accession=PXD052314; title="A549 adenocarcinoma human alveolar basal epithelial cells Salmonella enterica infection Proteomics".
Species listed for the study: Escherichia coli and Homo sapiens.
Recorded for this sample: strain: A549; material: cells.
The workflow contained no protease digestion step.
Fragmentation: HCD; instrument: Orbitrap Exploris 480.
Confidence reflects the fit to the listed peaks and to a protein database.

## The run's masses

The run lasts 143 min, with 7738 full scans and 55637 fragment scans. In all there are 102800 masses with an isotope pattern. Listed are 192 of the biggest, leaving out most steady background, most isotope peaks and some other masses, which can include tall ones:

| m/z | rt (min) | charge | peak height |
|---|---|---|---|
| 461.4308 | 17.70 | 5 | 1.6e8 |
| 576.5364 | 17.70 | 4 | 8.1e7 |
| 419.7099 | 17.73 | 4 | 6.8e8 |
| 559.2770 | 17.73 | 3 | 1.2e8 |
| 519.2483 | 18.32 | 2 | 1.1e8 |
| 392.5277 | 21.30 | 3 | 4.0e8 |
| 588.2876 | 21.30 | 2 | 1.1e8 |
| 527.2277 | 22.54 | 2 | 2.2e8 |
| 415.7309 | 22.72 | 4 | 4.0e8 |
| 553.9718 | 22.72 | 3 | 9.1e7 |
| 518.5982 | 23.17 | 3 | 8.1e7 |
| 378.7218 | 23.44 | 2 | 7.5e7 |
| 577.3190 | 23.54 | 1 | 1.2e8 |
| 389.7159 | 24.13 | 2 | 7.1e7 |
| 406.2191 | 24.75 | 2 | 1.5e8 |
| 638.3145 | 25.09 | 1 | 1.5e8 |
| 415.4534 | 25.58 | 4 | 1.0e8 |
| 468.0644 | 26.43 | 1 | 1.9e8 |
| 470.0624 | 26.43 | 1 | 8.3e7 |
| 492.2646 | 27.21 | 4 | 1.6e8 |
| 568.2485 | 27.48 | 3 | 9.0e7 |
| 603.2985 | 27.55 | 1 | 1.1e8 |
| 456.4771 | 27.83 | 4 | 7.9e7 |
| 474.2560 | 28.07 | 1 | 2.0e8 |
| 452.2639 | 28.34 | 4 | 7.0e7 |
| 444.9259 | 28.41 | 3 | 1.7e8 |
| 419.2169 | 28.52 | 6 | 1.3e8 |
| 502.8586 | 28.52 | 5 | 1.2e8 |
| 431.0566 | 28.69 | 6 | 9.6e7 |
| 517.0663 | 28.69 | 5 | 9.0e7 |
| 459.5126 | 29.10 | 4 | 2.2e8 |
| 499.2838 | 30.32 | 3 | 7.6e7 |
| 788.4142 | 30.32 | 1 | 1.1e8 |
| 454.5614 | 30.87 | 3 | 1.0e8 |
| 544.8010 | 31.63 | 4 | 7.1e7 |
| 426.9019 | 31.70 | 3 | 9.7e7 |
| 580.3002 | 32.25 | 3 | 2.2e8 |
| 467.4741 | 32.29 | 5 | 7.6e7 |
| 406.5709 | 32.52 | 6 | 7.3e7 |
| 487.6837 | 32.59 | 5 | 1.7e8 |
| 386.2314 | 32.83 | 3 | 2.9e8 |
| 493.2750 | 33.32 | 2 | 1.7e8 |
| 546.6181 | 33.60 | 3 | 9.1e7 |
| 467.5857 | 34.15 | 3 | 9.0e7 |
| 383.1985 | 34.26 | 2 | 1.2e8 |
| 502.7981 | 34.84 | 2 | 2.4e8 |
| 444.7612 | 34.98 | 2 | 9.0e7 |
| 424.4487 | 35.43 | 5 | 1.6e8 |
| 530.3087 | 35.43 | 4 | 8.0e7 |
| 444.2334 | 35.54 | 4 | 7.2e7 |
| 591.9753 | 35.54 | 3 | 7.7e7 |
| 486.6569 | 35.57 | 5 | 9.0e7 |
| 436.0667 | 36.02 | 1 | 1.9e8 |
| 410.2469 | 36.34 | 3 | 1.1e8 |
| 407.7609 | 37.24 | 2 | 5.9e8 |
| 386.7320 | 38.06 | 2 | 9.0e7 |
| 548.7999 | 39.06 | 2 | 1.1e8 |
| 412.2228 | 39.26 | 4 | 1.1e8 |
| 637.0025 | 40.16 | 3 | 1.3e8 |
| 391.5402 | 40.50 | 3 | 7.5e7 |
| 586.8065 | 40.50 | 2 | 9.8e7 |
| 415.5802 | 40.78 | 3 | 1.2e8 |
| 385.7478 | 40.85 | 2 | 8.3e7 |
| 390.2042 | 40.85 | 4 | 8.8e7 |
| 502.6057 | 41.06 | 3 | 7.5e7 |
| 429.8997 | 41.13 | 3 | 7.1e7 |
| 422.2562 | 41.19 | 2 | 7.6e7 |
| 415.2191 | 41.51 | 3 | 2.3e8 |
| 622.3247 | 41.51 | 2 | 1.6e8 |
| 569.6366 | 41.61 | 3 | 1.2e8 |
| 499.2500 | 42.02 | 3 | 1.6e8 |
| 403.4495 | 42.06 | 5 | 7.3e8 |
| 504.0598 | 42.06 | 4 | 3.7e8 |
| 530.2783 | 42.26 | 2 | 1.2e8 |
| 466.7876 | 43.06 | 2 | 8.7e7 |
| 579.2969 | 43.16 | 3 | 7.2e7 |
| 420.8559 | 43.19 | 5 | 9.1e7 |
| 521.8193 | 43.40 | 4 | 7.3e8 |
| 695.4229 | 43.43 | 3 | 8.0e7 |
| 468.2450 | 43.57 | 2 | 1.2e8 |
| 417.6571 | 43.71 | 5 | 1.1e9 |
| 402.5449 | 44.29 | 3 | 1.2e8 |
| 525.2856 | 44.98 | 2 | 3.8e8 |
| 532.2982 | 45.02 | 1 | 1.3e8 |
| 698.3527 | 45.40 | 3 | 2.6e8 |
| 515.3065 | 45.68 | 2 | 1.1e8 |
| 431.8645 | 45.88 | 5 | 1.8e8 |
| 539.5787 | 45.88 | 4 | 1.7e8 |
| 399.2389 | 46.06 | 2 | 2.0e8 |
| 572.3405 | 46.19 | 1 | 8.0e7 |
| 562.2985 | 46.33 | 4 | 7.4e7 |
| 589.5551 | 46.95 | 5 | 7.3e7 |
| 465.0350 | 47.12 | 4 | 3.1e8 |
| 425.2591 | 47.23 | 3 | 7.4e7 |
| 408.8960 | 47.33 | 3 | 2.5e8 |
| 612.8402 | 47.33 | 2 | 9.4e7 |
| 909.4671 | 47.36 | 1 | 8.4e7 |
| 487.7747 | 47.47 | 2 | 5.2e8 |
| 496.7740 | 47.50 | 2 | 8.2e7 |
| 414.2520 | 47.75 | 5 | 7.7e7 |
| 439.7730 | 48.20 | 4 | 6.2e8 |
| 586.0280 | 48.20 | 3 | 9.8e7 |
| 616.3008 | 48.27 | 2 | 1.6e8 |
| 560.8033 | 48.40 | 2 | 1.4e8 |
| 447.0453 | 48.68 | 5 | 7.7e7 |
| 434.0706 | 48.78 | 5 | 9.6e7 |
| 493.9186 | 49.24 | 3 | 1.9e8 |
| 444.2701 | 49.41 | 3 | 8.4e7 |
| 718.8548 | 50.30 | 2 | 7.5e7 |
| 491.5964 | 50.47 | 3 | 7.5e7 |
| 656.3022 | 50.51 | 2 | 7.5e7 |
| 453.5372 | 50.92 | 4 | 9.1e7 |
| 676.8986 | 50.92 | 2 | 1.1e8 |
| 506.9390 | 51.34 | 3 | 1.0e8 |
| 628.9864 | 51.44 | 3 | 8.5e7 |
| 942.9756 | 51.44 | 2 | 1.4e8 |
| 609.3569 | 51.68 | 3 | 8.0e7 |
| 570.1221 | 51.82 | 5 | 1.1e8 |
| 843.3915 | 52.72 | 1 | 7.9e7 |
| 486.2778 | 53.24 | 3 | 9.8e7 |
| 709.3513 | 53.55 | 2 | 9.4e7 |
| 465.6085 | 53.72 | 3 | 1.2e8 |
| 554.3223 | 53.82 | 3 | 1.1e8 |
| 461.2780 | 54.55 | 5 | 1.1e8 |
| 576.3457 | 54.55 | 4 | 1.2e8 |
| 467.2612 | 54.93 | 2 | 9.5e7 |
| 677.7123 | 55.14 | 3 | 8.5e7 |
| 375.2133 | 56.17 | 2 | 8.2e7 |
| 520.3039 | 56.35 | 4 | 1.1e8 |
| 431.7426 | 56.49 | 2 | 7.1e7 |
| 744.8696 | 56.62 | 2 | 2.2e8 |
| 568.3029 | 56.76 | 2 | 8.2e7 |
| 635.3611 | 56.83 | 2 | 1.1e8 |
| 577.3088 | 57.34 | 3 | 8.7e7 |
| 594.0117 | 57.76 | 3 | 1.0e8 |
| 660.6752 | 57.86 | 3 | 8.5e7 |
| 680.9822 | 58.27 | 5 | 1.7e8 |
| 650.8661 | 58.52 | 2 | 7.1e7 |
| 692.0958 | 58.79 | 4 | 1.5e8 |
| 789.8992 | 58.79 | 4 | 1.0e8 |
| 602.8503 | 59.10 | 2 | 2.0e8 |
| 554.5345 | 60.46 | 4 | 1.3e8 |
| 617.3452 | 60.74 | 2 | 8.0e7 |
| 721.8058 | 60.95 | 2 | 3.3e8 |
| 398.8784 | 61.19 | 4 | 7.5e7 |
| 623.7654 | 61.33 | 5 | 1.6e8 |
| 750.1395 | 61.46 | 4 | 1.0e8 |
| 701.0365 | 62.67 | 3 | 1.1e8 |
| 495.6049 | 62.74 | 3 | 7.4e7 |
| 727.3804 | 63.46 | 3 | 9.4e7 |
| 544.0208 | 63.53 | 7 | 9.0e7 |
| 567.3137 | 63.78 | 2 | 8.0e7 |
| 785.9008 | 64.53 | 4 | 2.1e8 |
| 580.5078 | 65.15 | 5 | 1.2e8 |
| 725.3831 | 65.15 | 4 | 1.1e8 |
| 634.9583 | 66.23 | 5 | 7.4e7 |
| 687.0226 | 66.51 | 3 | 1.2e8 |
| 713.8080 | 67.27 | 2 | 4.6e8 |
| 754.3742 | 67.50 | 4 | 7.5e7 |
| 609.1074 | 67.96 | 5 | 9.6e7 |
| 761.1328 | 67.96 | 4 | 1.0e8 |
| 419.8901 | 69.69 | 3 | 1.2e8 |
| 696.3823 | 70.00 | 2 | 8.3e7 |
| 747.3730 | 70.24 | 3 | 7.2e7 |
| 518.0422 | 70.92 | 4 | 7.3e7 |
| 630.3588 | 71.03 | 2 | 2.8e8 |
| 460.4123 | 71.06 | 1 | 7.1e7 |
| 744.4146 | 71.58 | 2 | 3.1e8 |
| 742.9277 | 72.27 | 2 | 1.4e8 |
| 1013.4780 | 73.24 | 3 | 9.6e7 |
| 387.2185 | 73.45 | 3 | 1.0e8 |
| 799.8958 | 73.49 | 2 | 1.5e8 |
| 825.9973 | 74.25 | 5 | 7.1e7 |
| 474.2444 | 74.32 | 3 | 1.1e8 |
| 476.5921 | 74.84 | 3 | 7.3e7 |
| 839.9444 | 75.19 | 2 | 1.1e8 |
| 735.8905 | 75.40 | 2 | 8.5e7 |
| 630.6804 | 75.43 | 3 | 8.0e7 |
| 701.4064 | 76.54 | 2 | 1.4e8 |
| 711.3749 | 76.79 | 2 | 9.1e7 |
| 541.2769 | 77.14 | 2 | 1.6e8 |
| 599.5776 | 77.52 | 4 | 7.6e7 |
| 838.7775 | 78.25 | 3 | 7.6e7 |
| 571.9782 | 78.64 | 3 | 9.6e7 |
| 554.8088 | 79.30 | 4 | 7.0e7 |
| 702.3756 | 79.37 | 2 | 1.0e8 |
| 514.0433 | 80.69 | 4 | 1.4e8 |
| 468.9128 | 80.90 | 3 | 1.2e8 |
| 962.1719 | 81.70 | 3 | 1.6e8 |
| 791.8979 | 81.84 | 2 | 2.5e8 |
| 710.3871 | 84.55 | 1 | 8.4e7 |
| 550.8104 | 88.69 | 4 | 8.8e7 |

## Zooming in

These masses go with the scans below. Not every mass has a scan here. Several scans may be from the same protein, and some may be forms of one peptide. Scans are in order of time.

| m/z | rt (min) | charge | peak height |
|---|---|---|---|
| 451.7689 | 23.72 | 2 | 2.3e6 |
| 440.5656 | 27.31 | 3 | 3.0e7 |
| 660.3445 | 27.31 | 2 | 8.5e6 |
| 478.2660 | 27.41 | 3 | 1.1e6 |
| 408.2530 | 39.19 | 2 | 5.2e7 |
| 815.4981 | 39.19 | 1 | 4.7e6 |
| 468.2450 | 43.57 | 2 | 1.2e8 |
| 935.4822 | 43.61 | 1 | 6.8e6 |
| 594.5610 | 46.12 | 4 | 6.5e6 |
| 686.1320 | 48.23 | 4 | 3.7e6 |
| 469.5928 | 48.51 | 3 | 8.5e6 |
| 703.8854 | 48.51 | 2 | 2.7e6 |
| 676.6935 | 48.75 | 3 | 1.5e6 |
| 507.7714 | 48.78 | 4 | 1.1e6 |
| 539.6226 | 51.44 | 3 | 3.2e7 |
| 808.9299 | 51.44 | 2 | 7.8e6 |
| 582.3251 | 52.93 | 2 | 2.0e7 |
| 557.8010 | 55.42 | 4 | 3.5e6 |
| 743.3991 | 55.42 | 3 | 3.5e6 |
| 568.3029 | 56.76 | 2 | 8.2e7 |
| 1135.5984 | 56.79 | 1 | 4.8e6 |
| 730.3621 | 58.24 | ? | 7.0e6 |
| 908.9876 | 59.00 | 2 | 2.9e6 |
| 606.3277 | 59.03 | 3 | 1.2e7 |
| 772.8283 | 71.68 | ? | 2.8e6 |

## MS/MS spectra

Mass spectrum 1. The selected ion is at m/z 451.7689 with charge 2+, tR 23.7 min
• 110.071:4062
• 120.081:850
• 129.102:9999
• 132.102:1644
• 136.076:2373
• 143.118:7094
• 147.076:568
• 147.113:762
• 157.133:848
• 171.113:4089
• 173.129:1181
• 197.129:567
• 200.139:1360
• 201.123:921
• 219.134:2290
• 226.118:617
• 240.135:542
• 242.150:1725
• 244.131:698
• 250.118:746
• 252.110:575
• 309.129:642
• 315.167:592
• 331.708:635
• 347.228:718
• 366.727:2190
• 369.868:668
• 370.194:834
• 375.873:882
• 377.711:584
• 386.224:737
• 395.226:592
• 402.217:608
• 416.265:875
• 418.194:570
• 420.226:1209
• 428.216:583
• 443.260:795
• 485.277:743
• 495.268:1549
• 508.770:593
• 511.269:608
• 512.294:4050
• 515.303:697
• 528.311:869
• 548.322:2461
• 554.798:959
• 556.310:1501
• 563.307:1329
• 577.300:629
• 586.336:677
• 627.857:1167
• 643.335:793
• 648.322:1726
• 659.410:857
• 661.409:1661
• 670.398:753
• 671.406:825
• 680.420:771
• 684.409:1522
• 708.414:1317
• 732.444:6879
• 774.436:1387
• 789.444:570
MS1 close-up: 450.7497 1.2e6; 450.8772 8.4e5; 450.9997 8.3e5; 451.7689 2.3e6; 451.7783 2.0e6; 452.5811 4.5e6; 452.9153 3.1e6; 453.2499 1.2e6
Peptide: KDAGLAKSI
Certainty: secure
Source protein: Aldo-keto reductase family 1 member C1 (AKR1C1, Q04828) (or a close relative)
Fragment assignments: 132.102 y1; 201.123 y2-H2O; 219.134 y2; 226.118 b2-H2O; 244.131 b2; 315.167 b3; 347.228 y3; 377.711 b8-NH3 2+; 386.224 b8 2+; 443.260 precursor-NH3 2+; 485.277 b5; 528.311 a6; 556.310 b6; 659.410 y7; 684.409 b7; 774.436 y8

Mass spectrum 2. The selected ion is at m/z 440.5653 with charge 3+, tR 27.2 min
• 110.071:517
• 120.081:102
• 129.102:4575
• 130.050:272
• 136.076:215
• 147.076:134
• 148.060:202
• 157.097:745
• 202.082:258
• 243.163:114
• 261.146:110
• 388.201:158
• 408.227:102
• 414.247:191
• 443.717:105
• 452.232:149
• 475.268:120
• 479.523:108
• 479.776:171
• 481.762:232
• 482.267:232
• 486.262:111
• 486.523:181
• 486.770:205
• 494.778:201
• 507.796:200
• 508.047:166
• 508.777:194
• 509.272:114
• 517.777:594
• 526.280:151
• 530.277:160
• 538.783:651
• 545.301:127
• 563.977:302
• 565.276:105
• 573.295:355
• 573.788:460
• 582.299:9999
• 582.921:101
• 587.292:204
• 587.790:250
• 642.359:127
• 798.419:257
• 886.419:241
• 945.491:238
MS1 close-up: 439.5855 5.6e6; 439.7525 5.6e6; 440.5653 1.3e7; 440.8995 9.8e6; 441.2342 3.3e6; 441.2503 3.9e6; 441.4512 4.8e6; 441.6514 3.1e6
Peptide: GVSNFNRRQLE
Certainty: secure
Source protein: Aldo-keto reductase family 1 member C1 (AKR1C1, Q04828) (or a close relative)
Fragment assignments: 120.081 F immonium; 129.102 a2; 130.050 y1-H2O; 148.060 y1; 157.097 b2; 202.082 internal SN; 261.146 y2; 408.227 y6 2+; 481.762 y7 2+; 482.267 y7 2+ iso1; 530.277 b9 2+; 538.783 y8 2+; 545.301 y4; 573.295 y9-H2O 2+; 573.788 y9-NH3 2+; 582.299 y9 2+; 798.419 y6-NH3; 945.491 y7-NH3

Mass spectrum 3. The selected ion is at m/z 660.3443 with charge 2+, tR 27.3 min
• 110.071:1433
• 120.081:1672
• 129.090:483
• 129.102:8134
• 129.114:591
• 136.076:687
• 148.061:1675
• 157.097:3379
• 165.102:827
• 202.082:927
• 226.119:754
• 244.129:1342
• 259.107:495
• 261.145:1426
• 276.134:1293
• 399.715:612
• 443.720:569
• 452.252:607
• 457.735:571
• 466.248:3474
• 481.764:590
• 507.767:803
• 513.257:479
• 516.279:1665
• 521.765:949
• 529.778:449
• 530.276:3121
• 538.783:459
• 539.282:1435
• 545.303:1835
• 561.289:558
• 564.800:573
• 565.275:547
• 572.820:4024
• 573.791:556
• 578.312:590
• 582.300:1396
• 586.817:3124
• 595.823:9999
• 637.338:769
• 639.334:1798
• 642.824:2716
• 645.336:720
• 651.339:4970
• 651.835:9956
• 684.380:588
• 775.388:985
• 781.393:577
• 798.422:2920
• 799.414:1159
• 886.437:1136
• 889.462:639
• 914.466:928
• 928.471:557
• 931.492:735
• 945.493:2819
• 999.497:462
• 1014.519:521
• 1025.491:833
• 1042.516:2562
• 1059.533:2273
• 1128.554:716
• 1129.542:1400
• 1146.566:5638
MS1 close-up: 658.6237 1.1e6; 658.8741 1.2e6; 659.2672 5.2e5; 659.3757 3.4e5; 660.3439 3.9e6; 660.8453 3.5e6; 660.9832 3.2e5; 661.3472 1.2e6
The same neutral mass as scan 2, in a different charge state and at about the same time. Recurring here: scan 2's b2, b9 2+, y1, y2, y4, y7 2+, y8 2+ and y9 2+.
Peptide: GVSNFNRRQLE
Certainty: secure
Source protein: Aldo-keto reductase family 1 member C1 (AKR1C1, Q04828) (or a close relative)
Fragment assignments: 120.081 F immonium; 129.102 a2; 129.114 R immonium; 148.061 y1; 157.097 b2; 202.082 internal SN; 226.119 b3-H2O; 244.129 b3; 261.145 y2; 399.715 y6-NH3 2+; 457.735 b8-NH3 2+; 466.248 b8 2+; 481.764 y7 2+; 521.765 b9-NH3 2+; 529.778 y8-H2O 2+; 530.276 b9 2+; 538.783 y8 2+; 545.303 y4; 573.791 y9-NH3 2+; 578.312 b10-NH3 2+; 582.300 y9 2+; 586.817 b10 2+; 651.339 precursor-H2O 2+; 651.835 precursor-NH3 2+; 684.380 y5-NH3; 775.388 b7; 798.422 y6-NH3; 914.466 b8-NH3; 931.492 b8; 945.493 y7-NH3; 1042.516 b9-NH3; 1146.566 y9-NH3

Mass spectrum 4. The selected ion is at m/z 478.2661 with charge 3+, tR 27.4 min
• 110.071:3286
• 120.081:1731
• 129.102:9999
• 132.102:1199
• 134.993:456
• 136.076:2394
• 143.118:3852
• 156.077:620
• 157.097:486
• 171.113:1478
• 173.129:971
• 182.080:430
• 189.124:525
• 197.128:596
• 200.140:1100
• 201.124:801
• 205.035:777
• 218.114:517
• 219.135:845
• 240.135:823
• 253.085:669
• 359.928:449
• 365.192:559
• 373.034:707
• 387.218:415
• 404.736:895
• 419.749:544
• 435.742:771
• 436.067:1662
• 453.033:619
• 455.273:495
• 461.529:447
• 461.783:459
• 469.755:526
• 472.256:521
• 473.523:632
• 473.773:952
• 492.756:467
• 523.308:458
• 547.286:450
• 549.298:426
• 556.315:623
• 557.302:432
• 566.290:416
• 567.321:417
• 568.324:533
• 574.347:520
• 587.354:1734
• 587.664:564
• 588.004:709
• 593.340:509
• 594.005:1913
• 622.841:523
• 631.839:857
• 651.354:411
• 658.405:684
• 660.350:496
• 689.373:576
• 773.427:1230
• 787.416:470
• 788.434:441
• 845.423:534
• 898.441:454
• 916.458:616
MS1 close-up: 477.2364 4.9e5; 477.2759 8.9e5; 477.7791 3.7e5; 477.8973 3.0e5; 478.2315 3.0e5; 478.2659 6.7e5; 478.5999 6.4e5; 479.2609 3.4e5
Compared with scan 1, this peptide measures about 530.25 Da heavier. Recurring here: scan 1's y1 and y2. Moved by the same mass, divided by the ion's charge: that scan's b3 to 845.423 (b8 here), b8 2+ to 651.354 (b13 2+ here).
Peptide: AVEKCKDAGLAKSI
Certainty: probable
Source protein: Aldo-keto reductase family 1 member C1 (AKR1C1, Q04828)
Fragment assignments: 132.102 y1; 143.118 a2; 171.113 b2; 201.124 y2-H2O; 219.135 y2; 472.256 precursor-H2O 3+; 567.321 y11 2+; 622.841 y12-H2O 2+; 631.839 y12 2+; 651.354 b13 2+; 845.423 b8

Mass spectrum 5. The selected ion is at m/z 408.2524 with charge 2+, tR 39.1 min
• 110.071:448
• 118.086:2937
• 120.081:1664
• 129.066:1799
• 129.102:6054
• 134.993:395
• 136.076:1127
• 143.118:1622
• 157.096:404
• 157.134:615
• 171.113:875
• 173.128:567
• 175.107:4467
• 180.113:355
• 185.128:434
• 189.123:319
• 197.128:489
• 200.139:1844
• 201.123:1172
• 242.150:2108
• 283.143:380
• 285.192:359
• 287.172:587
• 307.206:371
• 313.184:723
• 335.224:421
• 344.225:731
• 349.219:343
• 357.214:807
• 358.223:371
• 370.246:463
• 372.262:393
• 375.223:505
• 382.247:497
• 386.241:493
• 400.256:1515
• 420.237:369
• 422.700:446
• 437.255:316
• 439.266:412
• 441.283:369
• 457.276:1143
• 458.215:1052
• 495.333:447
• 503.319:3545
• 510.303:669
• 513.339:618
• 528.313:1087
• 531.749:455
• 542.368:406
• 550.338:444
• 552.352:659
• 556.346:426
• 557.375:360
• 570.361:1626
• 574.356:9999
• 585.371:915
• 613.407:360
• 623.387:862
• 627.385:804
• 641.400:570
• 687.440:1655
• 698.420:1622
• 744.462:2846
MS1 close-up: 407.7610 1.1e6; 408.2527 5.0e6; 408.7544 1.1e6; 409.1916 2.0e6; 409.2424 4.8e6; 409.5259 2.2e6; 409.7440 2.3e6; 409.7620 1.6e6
Peptide: AGLAKSIGV
Certainty: secure
Source protein: Aldo-keto reductase family 1 member C1 (AKR1C1, Q04828) (or a close relative)
Fragment assignments: 118.086 y1; 129.066 b2; 143.118 internal GL-CO; 157.096 y2-H2O; 157.134 internal LA-CO; 171.113 internal GL; 173.128 internal SI-CO; 175.107 y2; 185.128 internal LA; 200.139 internal AK; 201.123 internal SI; 242.150 b3; 285.192 a4; 287.172 internal AKS; 313.184 b4; 344.225 y7 2+; 357.214 y4-H2O; 370.246 internal GLAK; 375.223 y4; 386.241 internal KSIG; 400.256 internal LAKS; 441.283 b5; 503.319 y5; 510.303 b6-H2O; 528.313 b6; 556.346 y6-H2O; 574.356 y6; 613.407 a7; 623.387 b7-H2O; 641.400 b7; 687.440 y7; 698.420 b8; 744.462 y8

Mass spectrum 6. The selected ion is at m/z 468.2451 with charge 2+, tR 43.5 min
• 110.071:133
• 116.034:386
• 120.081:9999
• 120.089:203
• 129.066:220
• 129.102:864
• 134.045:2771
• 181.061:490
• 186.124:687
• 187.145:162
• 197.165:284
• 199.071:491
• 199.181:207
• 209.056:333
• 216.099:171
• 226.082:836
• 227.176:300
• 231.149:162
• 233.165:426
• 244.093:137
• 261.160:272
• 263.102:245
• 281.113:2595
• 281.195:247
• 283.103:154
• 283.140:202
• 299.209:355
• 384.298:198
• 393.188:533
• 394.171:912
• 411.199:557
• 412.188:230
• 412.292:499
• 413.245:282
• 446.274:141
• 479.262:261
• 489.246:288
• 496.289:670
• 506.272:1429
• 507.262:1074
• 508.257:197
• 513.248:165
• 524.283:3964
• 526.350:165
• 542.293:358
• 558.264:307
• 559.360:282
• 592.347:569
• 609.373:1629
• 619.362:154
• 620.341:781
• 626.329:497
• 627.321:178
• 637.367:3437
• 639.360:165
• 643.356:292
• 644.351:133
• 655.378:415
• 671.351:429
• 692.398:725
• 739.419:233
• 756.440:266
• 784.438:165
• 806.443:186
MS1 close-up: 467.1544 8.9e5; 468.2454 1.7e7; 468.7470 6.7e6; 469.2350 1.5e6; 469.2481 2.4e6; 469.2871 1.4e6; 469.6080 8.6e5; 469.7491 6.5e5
Peptide: ENGKILFD
Certainty: secure
Source protein: Aldo-keto reductase family 1 member C1 (AKR1C1, Q04828) (or a close relative)
Fragment assignments: 116.034 y1-H2O; 120.081 F immonium; 134.045 y1; 186.124 internal GK; 199.181 internal IL-CO; 216.099 a2; 226.082 b2-H2O; 227.176 internal IL; 233.165 internal LF-CO; 244.093 b2; 261.160 internal LF; 263.102 y2-H2O; 281.113 y2; 283.103 b3-H2O; 299.209 internal GKI; 411.199 b4-H2O; 412.292 internal GKIL; 524.283 b5-H2O; 542.293 b5; 637.367 b6-H2O; 655.378 b6; 692.398 y6; 784.438 b7-H2O; 806.443 y7

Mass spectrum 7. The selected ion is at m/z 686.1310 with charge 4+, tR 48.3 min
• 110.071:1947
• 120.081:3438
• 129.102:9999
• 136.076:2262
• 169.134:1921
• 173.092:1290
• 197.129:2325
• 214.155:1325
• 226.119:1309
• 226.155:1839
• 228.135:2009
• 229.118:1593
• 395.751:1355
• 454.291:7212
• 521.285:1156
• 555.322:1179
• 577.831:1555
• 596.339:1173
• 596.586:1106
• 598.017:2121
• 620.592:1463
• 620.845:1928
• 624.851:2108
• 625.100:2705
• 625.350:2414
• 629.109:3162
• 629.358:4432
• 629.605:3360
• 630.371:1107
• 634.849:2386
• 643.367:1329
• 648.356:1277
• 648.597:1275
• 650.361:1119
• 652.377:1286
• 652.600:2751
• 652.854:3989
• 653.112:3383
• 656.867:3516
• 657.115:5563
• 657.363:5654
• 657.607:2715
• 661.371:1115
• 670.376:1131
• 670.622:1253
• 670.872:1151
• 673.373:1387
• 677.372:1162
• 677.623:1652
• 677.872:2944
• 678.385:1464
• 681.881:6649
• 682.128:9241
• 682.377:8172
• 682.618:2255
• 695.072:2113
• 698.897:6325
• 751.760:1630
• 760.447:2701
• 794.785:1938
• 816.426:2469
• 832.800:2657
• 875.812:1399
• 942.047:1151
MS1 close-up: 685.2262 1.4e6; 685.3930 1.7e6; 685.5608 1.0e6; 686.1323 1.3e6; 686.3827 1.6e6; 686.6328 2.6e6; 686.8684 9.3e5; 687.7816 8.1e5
Peptide: NRRQLEMILNKPGLKYKPVCNQV
Certainty: secure
Source protein: Aldo-keto reductase family 1 member C1 (AKR1C1, Q04828) (or a close relative)
Fragment assignments: 136.076 Y immonium; 228.135 y2-H2O; 229.118 y2-NH3; 521.285 b8 2+; 555.322 b4; 577.831 b9 2+; 596.339 y10 2+; 598.017 b15 3+; 624.851 y11 2+; 625.350 y11 2+ iso1; 634.849 b10 2+; 652.377 b16 3+; 673.373 y12 2+; 681.881 precursor-NH3 4+; 682.128 precursor-NH3 4+ iso1; 682.377 precursor-NH3 4+ iso2; 695.072 b17 3+; 698.897 b11 2+; 760.447 b19 3+; 794.785 b20 3+; 832.800 b21 3+

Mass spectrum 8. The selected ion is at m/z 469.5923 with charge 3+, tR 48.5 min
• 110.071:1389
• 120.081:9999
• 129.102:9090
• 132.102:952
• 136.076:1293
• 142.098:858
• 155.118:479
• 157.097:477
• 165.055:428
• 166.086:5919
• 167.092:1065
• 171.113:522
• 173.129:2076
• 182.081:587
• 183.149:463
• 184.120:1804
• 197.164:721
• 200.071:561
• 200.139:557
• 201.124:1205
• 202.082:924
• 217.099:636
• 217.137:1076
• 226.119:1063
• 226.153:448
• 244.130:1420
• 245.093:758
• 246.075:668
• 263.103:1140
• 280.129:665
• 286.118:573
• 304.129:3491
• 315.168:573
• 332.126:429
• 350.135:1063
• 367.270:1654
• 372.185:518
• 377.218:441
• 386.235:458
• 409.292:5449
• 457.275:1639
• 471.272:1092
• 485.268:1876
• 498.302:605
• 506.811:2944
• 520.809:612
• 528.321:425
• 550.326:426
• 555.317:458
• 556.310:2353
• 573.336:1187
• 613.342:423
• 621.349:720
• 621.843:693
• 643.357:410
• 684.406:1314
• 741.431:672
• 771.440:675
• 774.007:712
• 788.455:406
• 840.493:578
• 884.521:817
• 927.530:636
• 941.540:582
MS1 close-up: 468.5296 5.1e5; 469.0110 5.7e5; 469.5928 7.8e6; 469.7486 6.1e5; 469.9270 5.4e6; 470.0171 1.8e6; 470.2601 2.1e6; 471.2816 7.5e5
Compared with scan 1, this peptide measures about 504.23 Da heavier. The peaks in common include scan 1's b2, b3, b5, b6 and b7.
Peptide: KDAGLAKSIGVSNF
Certainty: secure
Source protein: Aldo-keto reductase family 1 member C1 (AKR1C1, Q04828) (or a close relative)
Fragment assignments: 120.081 F immonium; 166.086 y1; 167.092 y1 iso1; 226.119 b2-H2O; 244.130 b2; 263.103 y2-NH3; 280.129 y2; 315.168 b3; 350.135 y3-NH3; 372.185 b4; 377.218 b8-H2O 2+; 457.275 a5; 471.272 b10 2+; 485.268 b5; 520.809 b11 2+; 555.317 b12-H2O 2+; 556.310 b6; 621.349 b13 2+; 684.406 b7; 771.440 b8; 884.521 b9; 941.540 b10

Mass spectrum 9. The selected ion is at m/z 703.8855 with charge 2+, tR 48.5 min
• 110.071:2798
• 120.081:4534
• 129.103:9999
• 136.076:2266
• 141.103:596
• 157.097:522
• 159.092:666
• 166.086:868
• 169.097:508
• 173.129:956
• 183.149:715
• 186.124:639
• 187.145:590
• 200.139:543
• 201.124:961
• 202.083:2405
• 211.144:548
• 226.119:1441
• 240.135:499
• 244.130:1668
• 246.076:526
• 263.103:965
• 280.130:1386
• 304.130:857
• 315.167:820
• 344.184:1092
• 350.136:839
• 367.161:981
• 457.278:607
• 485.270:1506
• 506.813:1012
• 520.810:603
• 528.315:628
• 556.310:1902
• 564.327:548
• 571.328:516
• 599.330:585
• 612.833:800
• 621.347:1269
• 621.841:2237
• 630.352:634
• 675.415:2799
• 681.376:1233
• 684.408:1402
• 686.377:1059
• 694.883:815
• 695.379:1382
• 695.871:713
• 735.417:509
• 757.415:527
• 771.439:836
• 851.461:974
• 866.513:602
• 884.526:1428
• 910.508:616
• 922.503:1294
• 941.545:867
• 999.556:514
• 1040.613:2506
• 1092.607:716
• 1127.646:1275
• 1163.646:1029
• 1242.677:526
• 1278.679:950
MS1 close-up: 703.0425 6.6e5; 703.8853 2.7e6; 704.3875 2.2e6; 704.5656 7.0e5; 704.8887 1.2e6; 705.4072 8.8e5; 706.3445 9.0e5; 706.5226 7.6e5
The same neutral mass as scan 8, at another charge and at about the same time. Recurring here: scan 8's b7, b8, b9, b10, b11 2+, b13 2+, y1 and y2.
Peptide: KDAGLAKSIGVSNF
Certainty: secure
Source protein: Aldo-keto reductase family 1 member C1 (AKR1C1, Q04828) (or a close relative)
Fragment assignments: 120.081 F immonium; 129.103 internal GV-CO; 157.097 internal GV; 166.086 y1; 173.129 internal SI-CO; 200.139 internal AK; 201.124 internal SI; 202.083 internal SN; 226.119 b2-H2O; 244.130 b2; 263.103 y2-NH3; 280.130 y2; 315.167 b3; 350.136 y3-NH3; 367.161 y3; 457.278 a5; 485.270 b5; 520.810 b11 2+; 528.315 a6; 556.310 b6; 564.327 b12 2+; 612.833 b13-NH3 2+; 621.347 b13 2+; 684.408 b7; 694.883 precursor-H2O 2+; 695.379 precursor-NH3 2+; 771.439 b8; 851.461 y8; 866.513 b9-H2O; 884.526 b9; 922.503 y9; 941.545 b10; 1040.613 b11; 1092.607 y11; 1127.646 b12; 1163.646 y12; 1278.679 y13

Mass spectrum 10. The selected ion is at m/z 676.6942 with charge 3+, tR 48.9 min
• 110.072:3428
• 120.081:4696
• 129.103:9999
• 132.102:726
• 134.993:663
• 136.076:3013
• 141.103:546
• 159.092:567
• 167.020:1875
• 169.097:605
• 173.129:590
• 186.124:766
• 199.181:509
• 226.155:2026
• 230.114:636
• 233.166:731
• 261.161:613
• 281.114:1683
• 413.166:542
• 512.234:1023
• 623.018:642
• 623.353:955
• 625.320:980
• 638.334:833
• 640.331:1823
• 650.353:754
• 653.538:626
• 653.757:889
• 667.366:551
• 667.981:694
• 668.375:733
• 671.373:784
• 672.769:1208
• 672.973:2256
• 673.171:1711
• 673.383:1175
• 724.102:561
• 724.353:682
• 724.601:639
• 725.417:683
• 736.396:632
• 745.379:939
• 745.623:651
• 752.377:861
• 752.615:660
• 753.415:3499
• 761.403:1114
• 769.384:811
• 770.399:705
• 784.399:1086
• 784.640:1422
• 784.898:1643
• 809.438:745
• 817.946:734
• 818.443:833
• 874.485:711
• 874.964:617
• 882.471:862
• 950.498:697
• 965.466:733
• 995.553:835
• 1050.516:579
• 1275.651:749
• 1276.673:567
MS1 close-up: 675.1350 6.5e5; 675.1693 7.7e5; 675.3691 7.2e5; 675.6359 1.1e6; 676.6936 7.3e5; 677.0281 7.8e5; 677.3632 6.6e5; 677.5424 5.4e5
Peptide: KPGEEVIPKDENGKILFD
Certainty: probable
Source protein: Aldo-keto reductase family 1 member C1 (AKR1C1, Q04828) (or a close relative)
Fragment assignments: 120.081 F immonium; 226.155 b2; 281.114 y2; 413.166 internal PGEE; 512.234 internal PGEEV; 625.320 internal PGEEVI; 638.334 y11 2+; 640.331 b6; 725.417 a7; 736.396 b7-NH3; 753.415 b7; 761.403 b14 2+; 817.946 b15 2+; 818.443 b15 2+ iso1; 874.485 b16 2+; 950.498 y17 2+; 1050.516 y9; 1275.651 y11

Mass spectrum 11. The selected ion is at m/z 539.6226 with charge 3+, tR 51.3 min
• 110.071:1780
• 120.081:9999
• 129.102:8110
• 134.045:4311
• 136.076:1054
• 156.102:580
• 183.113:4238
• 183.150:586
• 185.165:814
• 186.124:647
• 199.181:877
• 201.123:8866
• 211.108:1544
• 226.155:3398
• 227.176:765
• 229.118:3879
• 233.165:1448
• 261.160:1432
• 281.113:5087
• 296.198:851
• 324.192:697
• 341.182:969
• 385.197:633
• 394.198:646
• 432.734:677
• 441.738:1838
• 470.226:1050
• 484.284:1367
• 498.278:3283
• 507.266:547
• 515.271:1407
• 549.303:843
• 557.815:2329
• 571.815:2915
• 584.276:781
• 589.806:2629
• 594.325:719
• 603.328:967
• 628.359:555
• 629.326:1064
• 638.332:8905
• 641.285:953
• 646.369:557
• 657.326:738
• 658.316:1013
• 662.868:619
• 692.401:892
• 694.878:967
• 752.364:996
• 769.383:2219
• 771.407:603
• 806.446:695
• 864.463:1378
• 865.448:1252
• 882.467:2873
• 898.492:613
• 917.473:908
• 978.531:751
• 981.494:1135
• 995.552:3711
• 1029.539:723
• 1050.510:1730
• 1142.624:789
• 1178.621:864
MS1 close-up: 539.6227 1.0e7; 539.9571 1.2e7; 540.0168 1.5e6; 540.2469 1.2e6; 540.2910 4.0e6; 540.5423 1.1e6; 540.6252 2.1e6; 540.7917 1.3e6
Compared with scan 10, this peptide measures about 411.21 Da lighter. Recurring here: scan 10's y2, y9 and y11 2+. Shifted by that mass: scan 10's b6 to 229.118 (b2 here).
Peptide: EVIPKDENGKILFD
Certainty: secure
Source protein: Aldo-keto reductase family 1 member C1 (AKR1C1, Q04828) (or a close relative)
Fragment assignments: 120.081 F immonium; 134.045 y1; 186.124 internal GK; 199.181 internal IL-CO; 201.123 a2; 211.108 b2-H2O; 226.155 internal PK; 227.176 internal IL; 229.118 b2; 233.165 internal LF-CO; 261.160 internal LF; 281.113 y2; 324.192 b3-H2O; 341.182 internal PKD; 394.198 y3; 470.226 internal PKDE; 589.806 y10 2+; 603.328 b11-H2O 2+; 629.326 y11-H2O 2+; 638.332 y11 2+; 641.285 internal PKDENG; 692.401 y6; 694.878 y12 2+; 806.446 y7; 917.473 y8-H2O; 1050.510 y9

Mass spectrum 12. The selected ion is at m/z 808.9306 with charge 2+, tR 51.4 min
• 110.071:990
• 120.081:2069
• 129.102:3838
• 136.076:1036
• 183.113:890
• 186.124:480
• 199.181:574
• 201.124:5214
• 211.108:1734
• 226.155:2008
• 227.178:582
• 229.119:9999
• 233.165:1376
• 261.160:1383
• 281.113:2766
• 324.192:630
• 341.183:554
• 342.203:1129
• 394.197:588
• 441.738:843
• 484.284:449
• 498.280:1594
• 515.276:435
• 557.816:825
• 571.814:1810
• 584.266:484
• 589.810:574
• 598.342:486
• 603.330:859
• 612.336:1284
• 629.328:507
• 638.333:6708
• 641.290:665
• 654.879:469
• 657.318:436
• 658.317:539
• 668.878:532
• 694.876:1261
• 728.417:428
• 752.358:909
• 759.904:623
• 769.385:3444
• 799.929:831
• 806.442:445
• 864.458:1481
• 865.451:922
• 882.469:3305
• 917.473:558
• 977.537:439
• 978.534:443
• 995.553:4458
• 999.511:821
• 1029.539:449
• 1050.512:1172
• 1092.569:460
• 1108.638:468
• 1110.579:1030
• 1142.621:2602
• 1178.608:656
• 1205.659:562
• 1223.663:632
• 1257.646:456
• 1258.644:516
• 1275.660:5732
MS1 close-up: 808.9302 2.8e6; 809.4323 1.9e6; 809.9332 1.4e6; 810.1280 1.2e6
Same neutral mass as scan 11, at another charge and at about the same time. Shared peaks include scan 11's b2, y2, y3, y7, y9, y10 2+, y11 2+ and y12 2+.
Peptide: EVIPKDENGKILFD
Certainty: secure
Source protein: Aldo-keto reductase family 1 member C1 (AKR1C1, Q04828) (or a close relative)
Fragment assignments: 120.081 F immonium; 186.124 internal GK; 199.181 internal IL-CO; 201.124 a2; 211.108 b2-H2O; 226.155 internal PK; 227.178 internal IL; 229.119 b2; 233.165 internal LF-CO; 261.160 internal LF; 281.113 y2; 324.192 b3-H2O; 341.183 internal PKD; 342.203 b3; 394.197 y3; 584.266 internal PKDEN; 589.810 y10 2+; 603.330 b11-H2O 2+; 612.336 b11 2+; 629.328 y11-H2O 2+; 638.333 y11 2+; 641.290 internal PKDENG; 668.878 b12 2+; 694.876 y12 2+; 799.929 precursor-H2O 2+; 806.442 y7; 917.473 y8-H2O; 1050.512 y9; 1092.569 b10-H2O; 1110.579 b10; 1178.608 y10; 1205.659 b11-H2O; 1223.663 b11; 1257.646 y11-H2O; 1258.644 y11-NH3; 1275.660 y11

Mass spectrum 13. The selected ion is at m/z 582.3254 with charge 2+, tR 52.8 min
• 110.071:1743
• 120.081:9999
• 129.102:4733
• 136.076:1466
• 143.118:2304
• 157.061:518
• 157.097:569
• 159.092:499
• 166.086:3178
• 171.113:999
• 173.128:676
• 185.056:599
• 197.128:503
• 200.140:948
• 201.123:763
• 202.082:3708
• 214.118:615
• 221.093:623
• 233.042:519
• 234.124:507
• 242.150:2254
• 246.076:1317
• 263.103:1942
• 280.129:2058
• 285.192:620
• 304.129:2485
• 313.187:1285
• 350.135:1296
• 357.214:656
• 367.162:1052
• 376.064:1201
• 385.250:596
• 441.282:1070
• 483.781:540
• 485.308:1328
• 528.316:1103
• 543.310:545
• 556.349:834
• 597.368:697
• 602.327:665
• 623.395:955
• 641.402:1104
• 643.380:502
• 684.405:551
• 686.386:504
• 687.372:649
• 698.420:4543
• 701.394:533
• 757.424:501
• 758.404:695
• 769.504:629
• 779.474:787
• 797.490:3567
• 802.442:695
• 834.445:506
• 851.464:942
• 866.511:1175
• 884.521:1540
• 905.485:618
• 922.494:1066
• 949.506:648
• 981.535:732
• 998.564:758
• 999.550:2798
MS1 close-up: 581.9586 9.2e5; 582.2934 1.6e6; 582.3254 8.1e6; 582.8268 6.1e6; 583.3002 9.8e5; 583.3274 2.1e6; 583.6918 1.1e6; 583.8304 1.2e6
Relative to scan 8, the neutral mass is about 243.12 Da lighter. Recurring here: that scan's y1 and y2. Moved by the same mass: scan 8's b5 to 242.150 (b3 here), b6 to 313.187 (b4 here), b7 to 441.282 (b5 here), b8 to 528.316 (b6 here), b9 to 641.402 (b7 here).
Peptide: AGLAKSIGVSNF
Certainty: secure
Source protein: Aldo-keto reductase family 1 member C1 (AKR1C1, Q04828) (or a close relative)
Fragment assignments: 120.081 F immonium; 129.102 internal GV-CO; 143.118 internal GL-CO; 157.097 internal GV; 166.086 y1; 171.113 internal GL; 173.128 internal SI-CO; 200.140 internal AK; 201.123 internal SI; 202.082 internal SN; 242.150 b3; 263.103 y2-NH3; 280.129 y2; 285.192 a4; 313.187 b4; 350.135 y3-NH3; 357.214 internal SIGV; 367.162 y3; 441.282 b5; 528.316 b6; 641.402 b7; 698.420 b8; 779.474 b9-H2O; 797.490 b9; 851.464 y8; 866.511 b10-H2O; 884.521 b10; 922.494 y9; 981.535 b11-NH3; 998.564 b11

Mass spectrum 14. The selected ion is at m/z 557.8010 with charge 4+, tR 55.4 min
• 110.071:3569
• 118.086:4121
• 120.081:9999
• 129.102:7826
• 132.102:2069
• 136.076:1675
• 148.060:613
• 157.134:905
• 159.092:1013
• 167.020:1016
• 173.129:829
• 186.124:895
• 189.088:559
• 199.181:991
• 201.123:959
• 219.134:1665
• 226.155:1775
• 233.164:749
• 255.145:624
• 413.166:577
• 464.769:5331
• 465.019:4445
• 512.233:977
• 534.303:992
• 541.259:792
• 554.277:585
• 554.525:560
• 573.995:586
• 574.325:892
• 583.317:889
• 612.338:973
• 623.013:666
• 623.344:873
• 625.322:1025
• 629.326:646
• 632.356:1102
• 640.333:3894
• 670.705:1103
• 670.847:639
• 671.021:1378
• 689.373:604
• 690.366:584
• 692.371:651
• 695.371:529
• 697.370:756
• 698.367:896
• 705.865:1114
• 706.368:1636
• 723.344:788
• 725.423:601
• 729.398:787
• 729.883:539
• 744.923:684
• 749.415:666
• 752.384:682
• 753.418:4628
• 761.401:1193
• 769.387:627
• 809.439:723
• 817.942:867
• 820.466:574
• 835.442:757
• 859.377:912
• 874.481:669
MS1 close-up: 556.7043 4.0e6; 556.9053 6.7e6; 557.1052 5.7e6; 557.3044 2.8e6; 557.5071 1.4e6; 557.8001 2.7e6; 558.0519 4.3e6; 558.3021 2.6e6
Compared with scan 10, this peptide measures about 200.11 Da heavier. Shared peaks include scan 10's b2, b6, b7, b14 2+, b15 2+ and b16 2+.
Peptide: KPGEEVIPKDENGKILFDTV
Certainty: secure
Source protein: Aldo-keto reductase family 1 member C1 (AKR1C1, Q04828) (or a close relative)
Fragment assignments: 118.086 y1; 120.081 F immonium; 201.123 y2-H2O; 219.134 y2; 226.155 b2; 413.166 internal PGEE; 512.233 internal PGEEV; 541.259 b5; 583.317 b16 3+; 612.338 a6; 625.322 internal PGEEVI; 632.356 b17 3+; 640.333 b6; 725.423 a7; 729.398 y13-H2O 2+; 729.883 y13-NH3 2+; 752.384 b14-H2O 2+; 753.418 b7; 761.401 b14 2+; 809.439 b15-NH3 2+; 817.942 b15 2+; 874.481 b16 2+

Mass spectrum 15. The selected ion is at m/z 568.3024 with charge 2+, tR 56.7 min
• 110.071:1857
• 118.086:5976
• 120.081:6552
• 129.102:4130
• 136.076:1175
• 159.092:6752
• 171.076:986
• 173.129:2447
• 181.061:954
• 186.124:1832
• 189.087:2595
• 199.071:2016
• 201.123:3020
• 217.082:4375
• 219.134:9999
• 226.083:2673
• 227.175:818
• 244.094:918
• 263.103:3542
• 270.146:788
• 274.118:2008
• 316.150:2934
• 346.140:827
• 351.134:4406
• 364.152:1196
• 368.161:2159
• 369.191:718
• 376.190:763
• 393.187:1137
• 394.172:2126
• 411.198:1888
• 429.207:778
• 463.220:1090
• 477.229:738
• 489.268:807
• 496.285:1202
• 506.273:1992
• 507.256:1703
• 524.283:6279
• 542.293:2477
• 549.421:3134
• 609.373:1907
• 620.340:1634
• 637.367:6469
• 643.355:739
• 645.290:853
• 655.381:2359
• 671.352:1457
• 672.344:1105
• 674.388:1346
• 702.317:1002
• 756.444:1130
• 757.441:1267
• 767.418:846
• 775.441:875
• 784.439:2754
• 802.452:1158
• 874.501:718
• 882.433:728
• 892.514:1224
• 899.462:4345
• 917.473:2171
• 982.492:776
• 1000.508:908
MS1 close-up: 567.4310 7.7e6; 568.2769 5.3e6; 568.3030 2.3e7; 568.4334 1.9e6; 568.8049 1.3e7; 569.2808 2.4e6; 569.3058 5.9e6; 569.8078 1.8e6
Compared with scan 6, the neutral mass is about 200.11 Da heavier. The peaks in common include scan 6's b2, b5 and b6. Moved by the same mass: scan 6's y6 to 892.514 (y8 here).
Peptide: ENGKILFDTV
Certainty: secure
Source protein: Aldo-keto reductase family 1 member C1 (AKR1C1, Q04828) (or a close relative)
Fragment assignments: 118.086 y1; 120.081 F immonium; 186.124 internal GK; 189.087 internal DT-CO; 199.071 internal DT-H2O; 201.123 y2-H2O; 217.082 internal DT; 219.134 y2; 226.083 b2-H2O; 227.175 internal IL; 244.094 b2; 263.103 internal FD; 316.150 y3-H2O; 346.140 internal FDT-H2O; 364.152 internal FDT; 376.190 internal LFD; 411.198 b4-H2O; 429.207 b4; 463.220 y4-H2O; 489.268 internal ILFD; 524.283 b5-H2O; 542.293 b5; 637.367 b6-H2O; 655.381 b6; 784.439 b7-H2O; 802.452 b7; 874.501 y8-H2O; 892.514 y8; 899.462 b8-H2O; 917.473 b8; 1000.508 b9-H2O

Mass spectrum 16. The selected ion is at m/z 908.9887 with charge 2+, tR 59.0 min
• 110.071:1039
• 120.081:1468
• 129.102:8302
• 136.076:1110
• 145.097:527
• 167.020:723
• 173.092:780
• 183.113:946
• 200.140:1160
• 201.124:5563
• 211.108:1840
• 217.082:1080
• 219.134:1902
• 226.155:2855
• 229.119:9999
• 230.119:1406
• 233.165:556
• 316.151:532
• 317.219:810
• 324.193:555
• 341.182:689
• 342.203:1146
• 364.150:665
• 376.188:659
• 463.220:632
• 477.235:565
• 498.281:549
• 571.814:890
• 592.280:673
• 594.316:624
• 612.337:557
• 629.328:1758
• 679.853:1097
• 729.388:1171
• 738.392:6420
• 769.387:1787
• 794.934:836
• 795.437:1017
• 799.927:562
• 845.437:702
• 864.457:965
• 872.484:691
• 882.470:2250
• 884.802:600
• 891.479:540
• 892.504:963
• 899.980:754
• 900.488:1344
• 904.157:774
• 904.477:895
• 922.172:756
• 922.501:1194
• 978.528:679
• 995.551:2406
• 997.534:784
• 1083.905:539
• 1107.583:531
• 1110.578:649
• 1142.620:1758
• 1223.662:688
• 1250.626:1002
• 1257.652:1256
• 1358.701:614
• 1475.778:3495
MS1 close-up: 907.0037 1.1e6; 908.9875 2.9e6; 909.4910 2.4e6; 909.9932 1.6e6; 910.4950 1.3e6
Against scan 12, this peptide measures about 200.12 Da heavier. The peaks in common include scan 12's b2, b3, b10, b11 and b11 2+. Moved by the same mass, divided by the ion's charge: that scan's y3 to 594.316 (y5 here), y9 to 1250.626 (y11 here), y11 to 1475.778 (y13 here), y11 2+ to 738.392 (y13 2+ here), y12 2+ to 794.934 (y14 2+ here).
Peptide: EVIPKDENGKILFDTV
Certainty: probable
Source protein: Aldo-keto reductase family 1 member C1 (AKR1C1, Q04828) (or a close relative)
Fragment assignments: 120.081 F immonium; 201.124 a2; 211.108 b2-H2O; 217.082 internal DT; 219.134 y2; 226.155 internal PK; 229.119 b2; 316.151 y3-H2O; 324.193 b3-H2O; 341.182 internal PKD; 342.203 b3; 364.150 internal FDT; 376.188 internal LFD; 463.220 y4-H2O; 477.235 internal LFDT; 594.316 y5; 612.337 b11 2+; 729.388 y13-H2O 2+; 738.392 y13 2+; 794.934 y14 2+; 795.437 y14 2+ iso1; 799.927 b14 2+; 899.980 precursor-H2O 2+; 900.488 precursor-H2O 2+ iso1; 1110.578 b10; 1223.662 b11; 1250.626 y11; 1475.778 y13

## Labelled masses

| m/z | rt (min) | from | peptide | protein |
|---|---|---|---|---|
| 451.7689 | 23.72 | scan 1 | KDAGLAKSI | AKR1C1 (or a close relative) |
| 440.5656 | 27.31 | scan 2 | GVSNFNRRQLE | AKR1C1 (or a close relative) |
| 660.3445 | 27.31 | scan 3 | GVSNFNRRQLE | AKR1C1 (or a close relative) |
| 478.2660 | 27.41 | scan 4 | AVEKCKDAGLAKSI | AKR1C1 |
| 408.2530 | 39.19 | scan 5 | AGLAKSIGV | AKR1C1 (or a close relative) |
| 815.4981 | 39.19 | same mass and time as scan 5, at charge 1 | AGLAKSIGV | AKR1C1 (or a close relative) |
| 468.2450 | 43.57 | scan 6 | ENGKILFD | AKR1C1 (or a close relative) |
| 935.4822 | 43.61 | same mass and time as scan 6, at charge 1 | ENGKILFD | AKR1C1 (or a close relative) |
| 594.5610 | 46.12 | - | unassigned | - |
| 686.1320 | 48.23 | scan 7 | NRRQLEMILNKPGLKYKPVCNQV | AKR1C1 (or a close relative) |
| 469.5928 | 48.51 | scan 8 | KDAGLAKSIGVSNF | AKR1C1 (or a close relative) |
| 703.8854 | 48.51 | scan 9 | KDAGLAKSIGVSNF | AKR1C1 (or a close relative) |
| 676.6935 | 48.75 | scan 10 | KPGEEVIPKDENGKILFD | AKR1C1 (or a close relative) |
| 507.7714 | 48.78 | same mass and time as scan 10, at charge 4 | KPGEEVIPKDENGKILFD | AKR1C1 (or a close relative) |
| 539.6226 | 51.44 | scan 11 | EVIPKDENGKILFD | AKR1C1 (or a close relative) |
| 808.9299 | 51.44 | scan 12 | EVIPKDENGKILFD | AKR1C1 (or a close relative) |
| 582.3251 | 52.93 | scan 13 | AGLAKSIGVSNF | AKR1C1 (or a close relative) |
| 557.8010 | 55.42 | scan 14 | KPGEEVIPKDENGKILFDTV | AKR1C1 (or a close relative) |
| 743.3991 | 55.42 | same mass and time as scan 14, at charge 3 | KPGEEVIPKDENGKILFDTV | AKR1C1 (or a close relative) |
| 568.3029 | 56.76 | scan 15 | ENGKILFDTV | AKR1C1 (or a close relative) |
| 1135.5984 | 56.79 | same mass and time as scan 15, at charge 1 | ENGKILFDTV | AKR1C1 (or a close relative) |
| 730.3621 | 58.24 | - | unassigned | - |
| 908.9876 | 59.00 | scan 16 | EVIPKDENGKILFDTV | AKR1C1 (or a close relative) |
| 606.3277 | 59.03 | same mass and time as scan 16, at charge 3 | EVIPKDENGKILFDTV | AKR1C1 (or a close relative) |
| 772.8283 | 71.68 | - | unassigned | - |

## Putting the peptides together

- Scans 1, 2, 3, 4, 5, 6, 7, 8, 9, 10, 11, 12, 13, 14, 15 and 16: 13 peptides of Aldo-keto reductase family 1 member C1 (AKR1C1, Q04828). These scans cover residues 123-142 and 150-191 of its 323 residues. 12 of the peptides could also come from a close relative.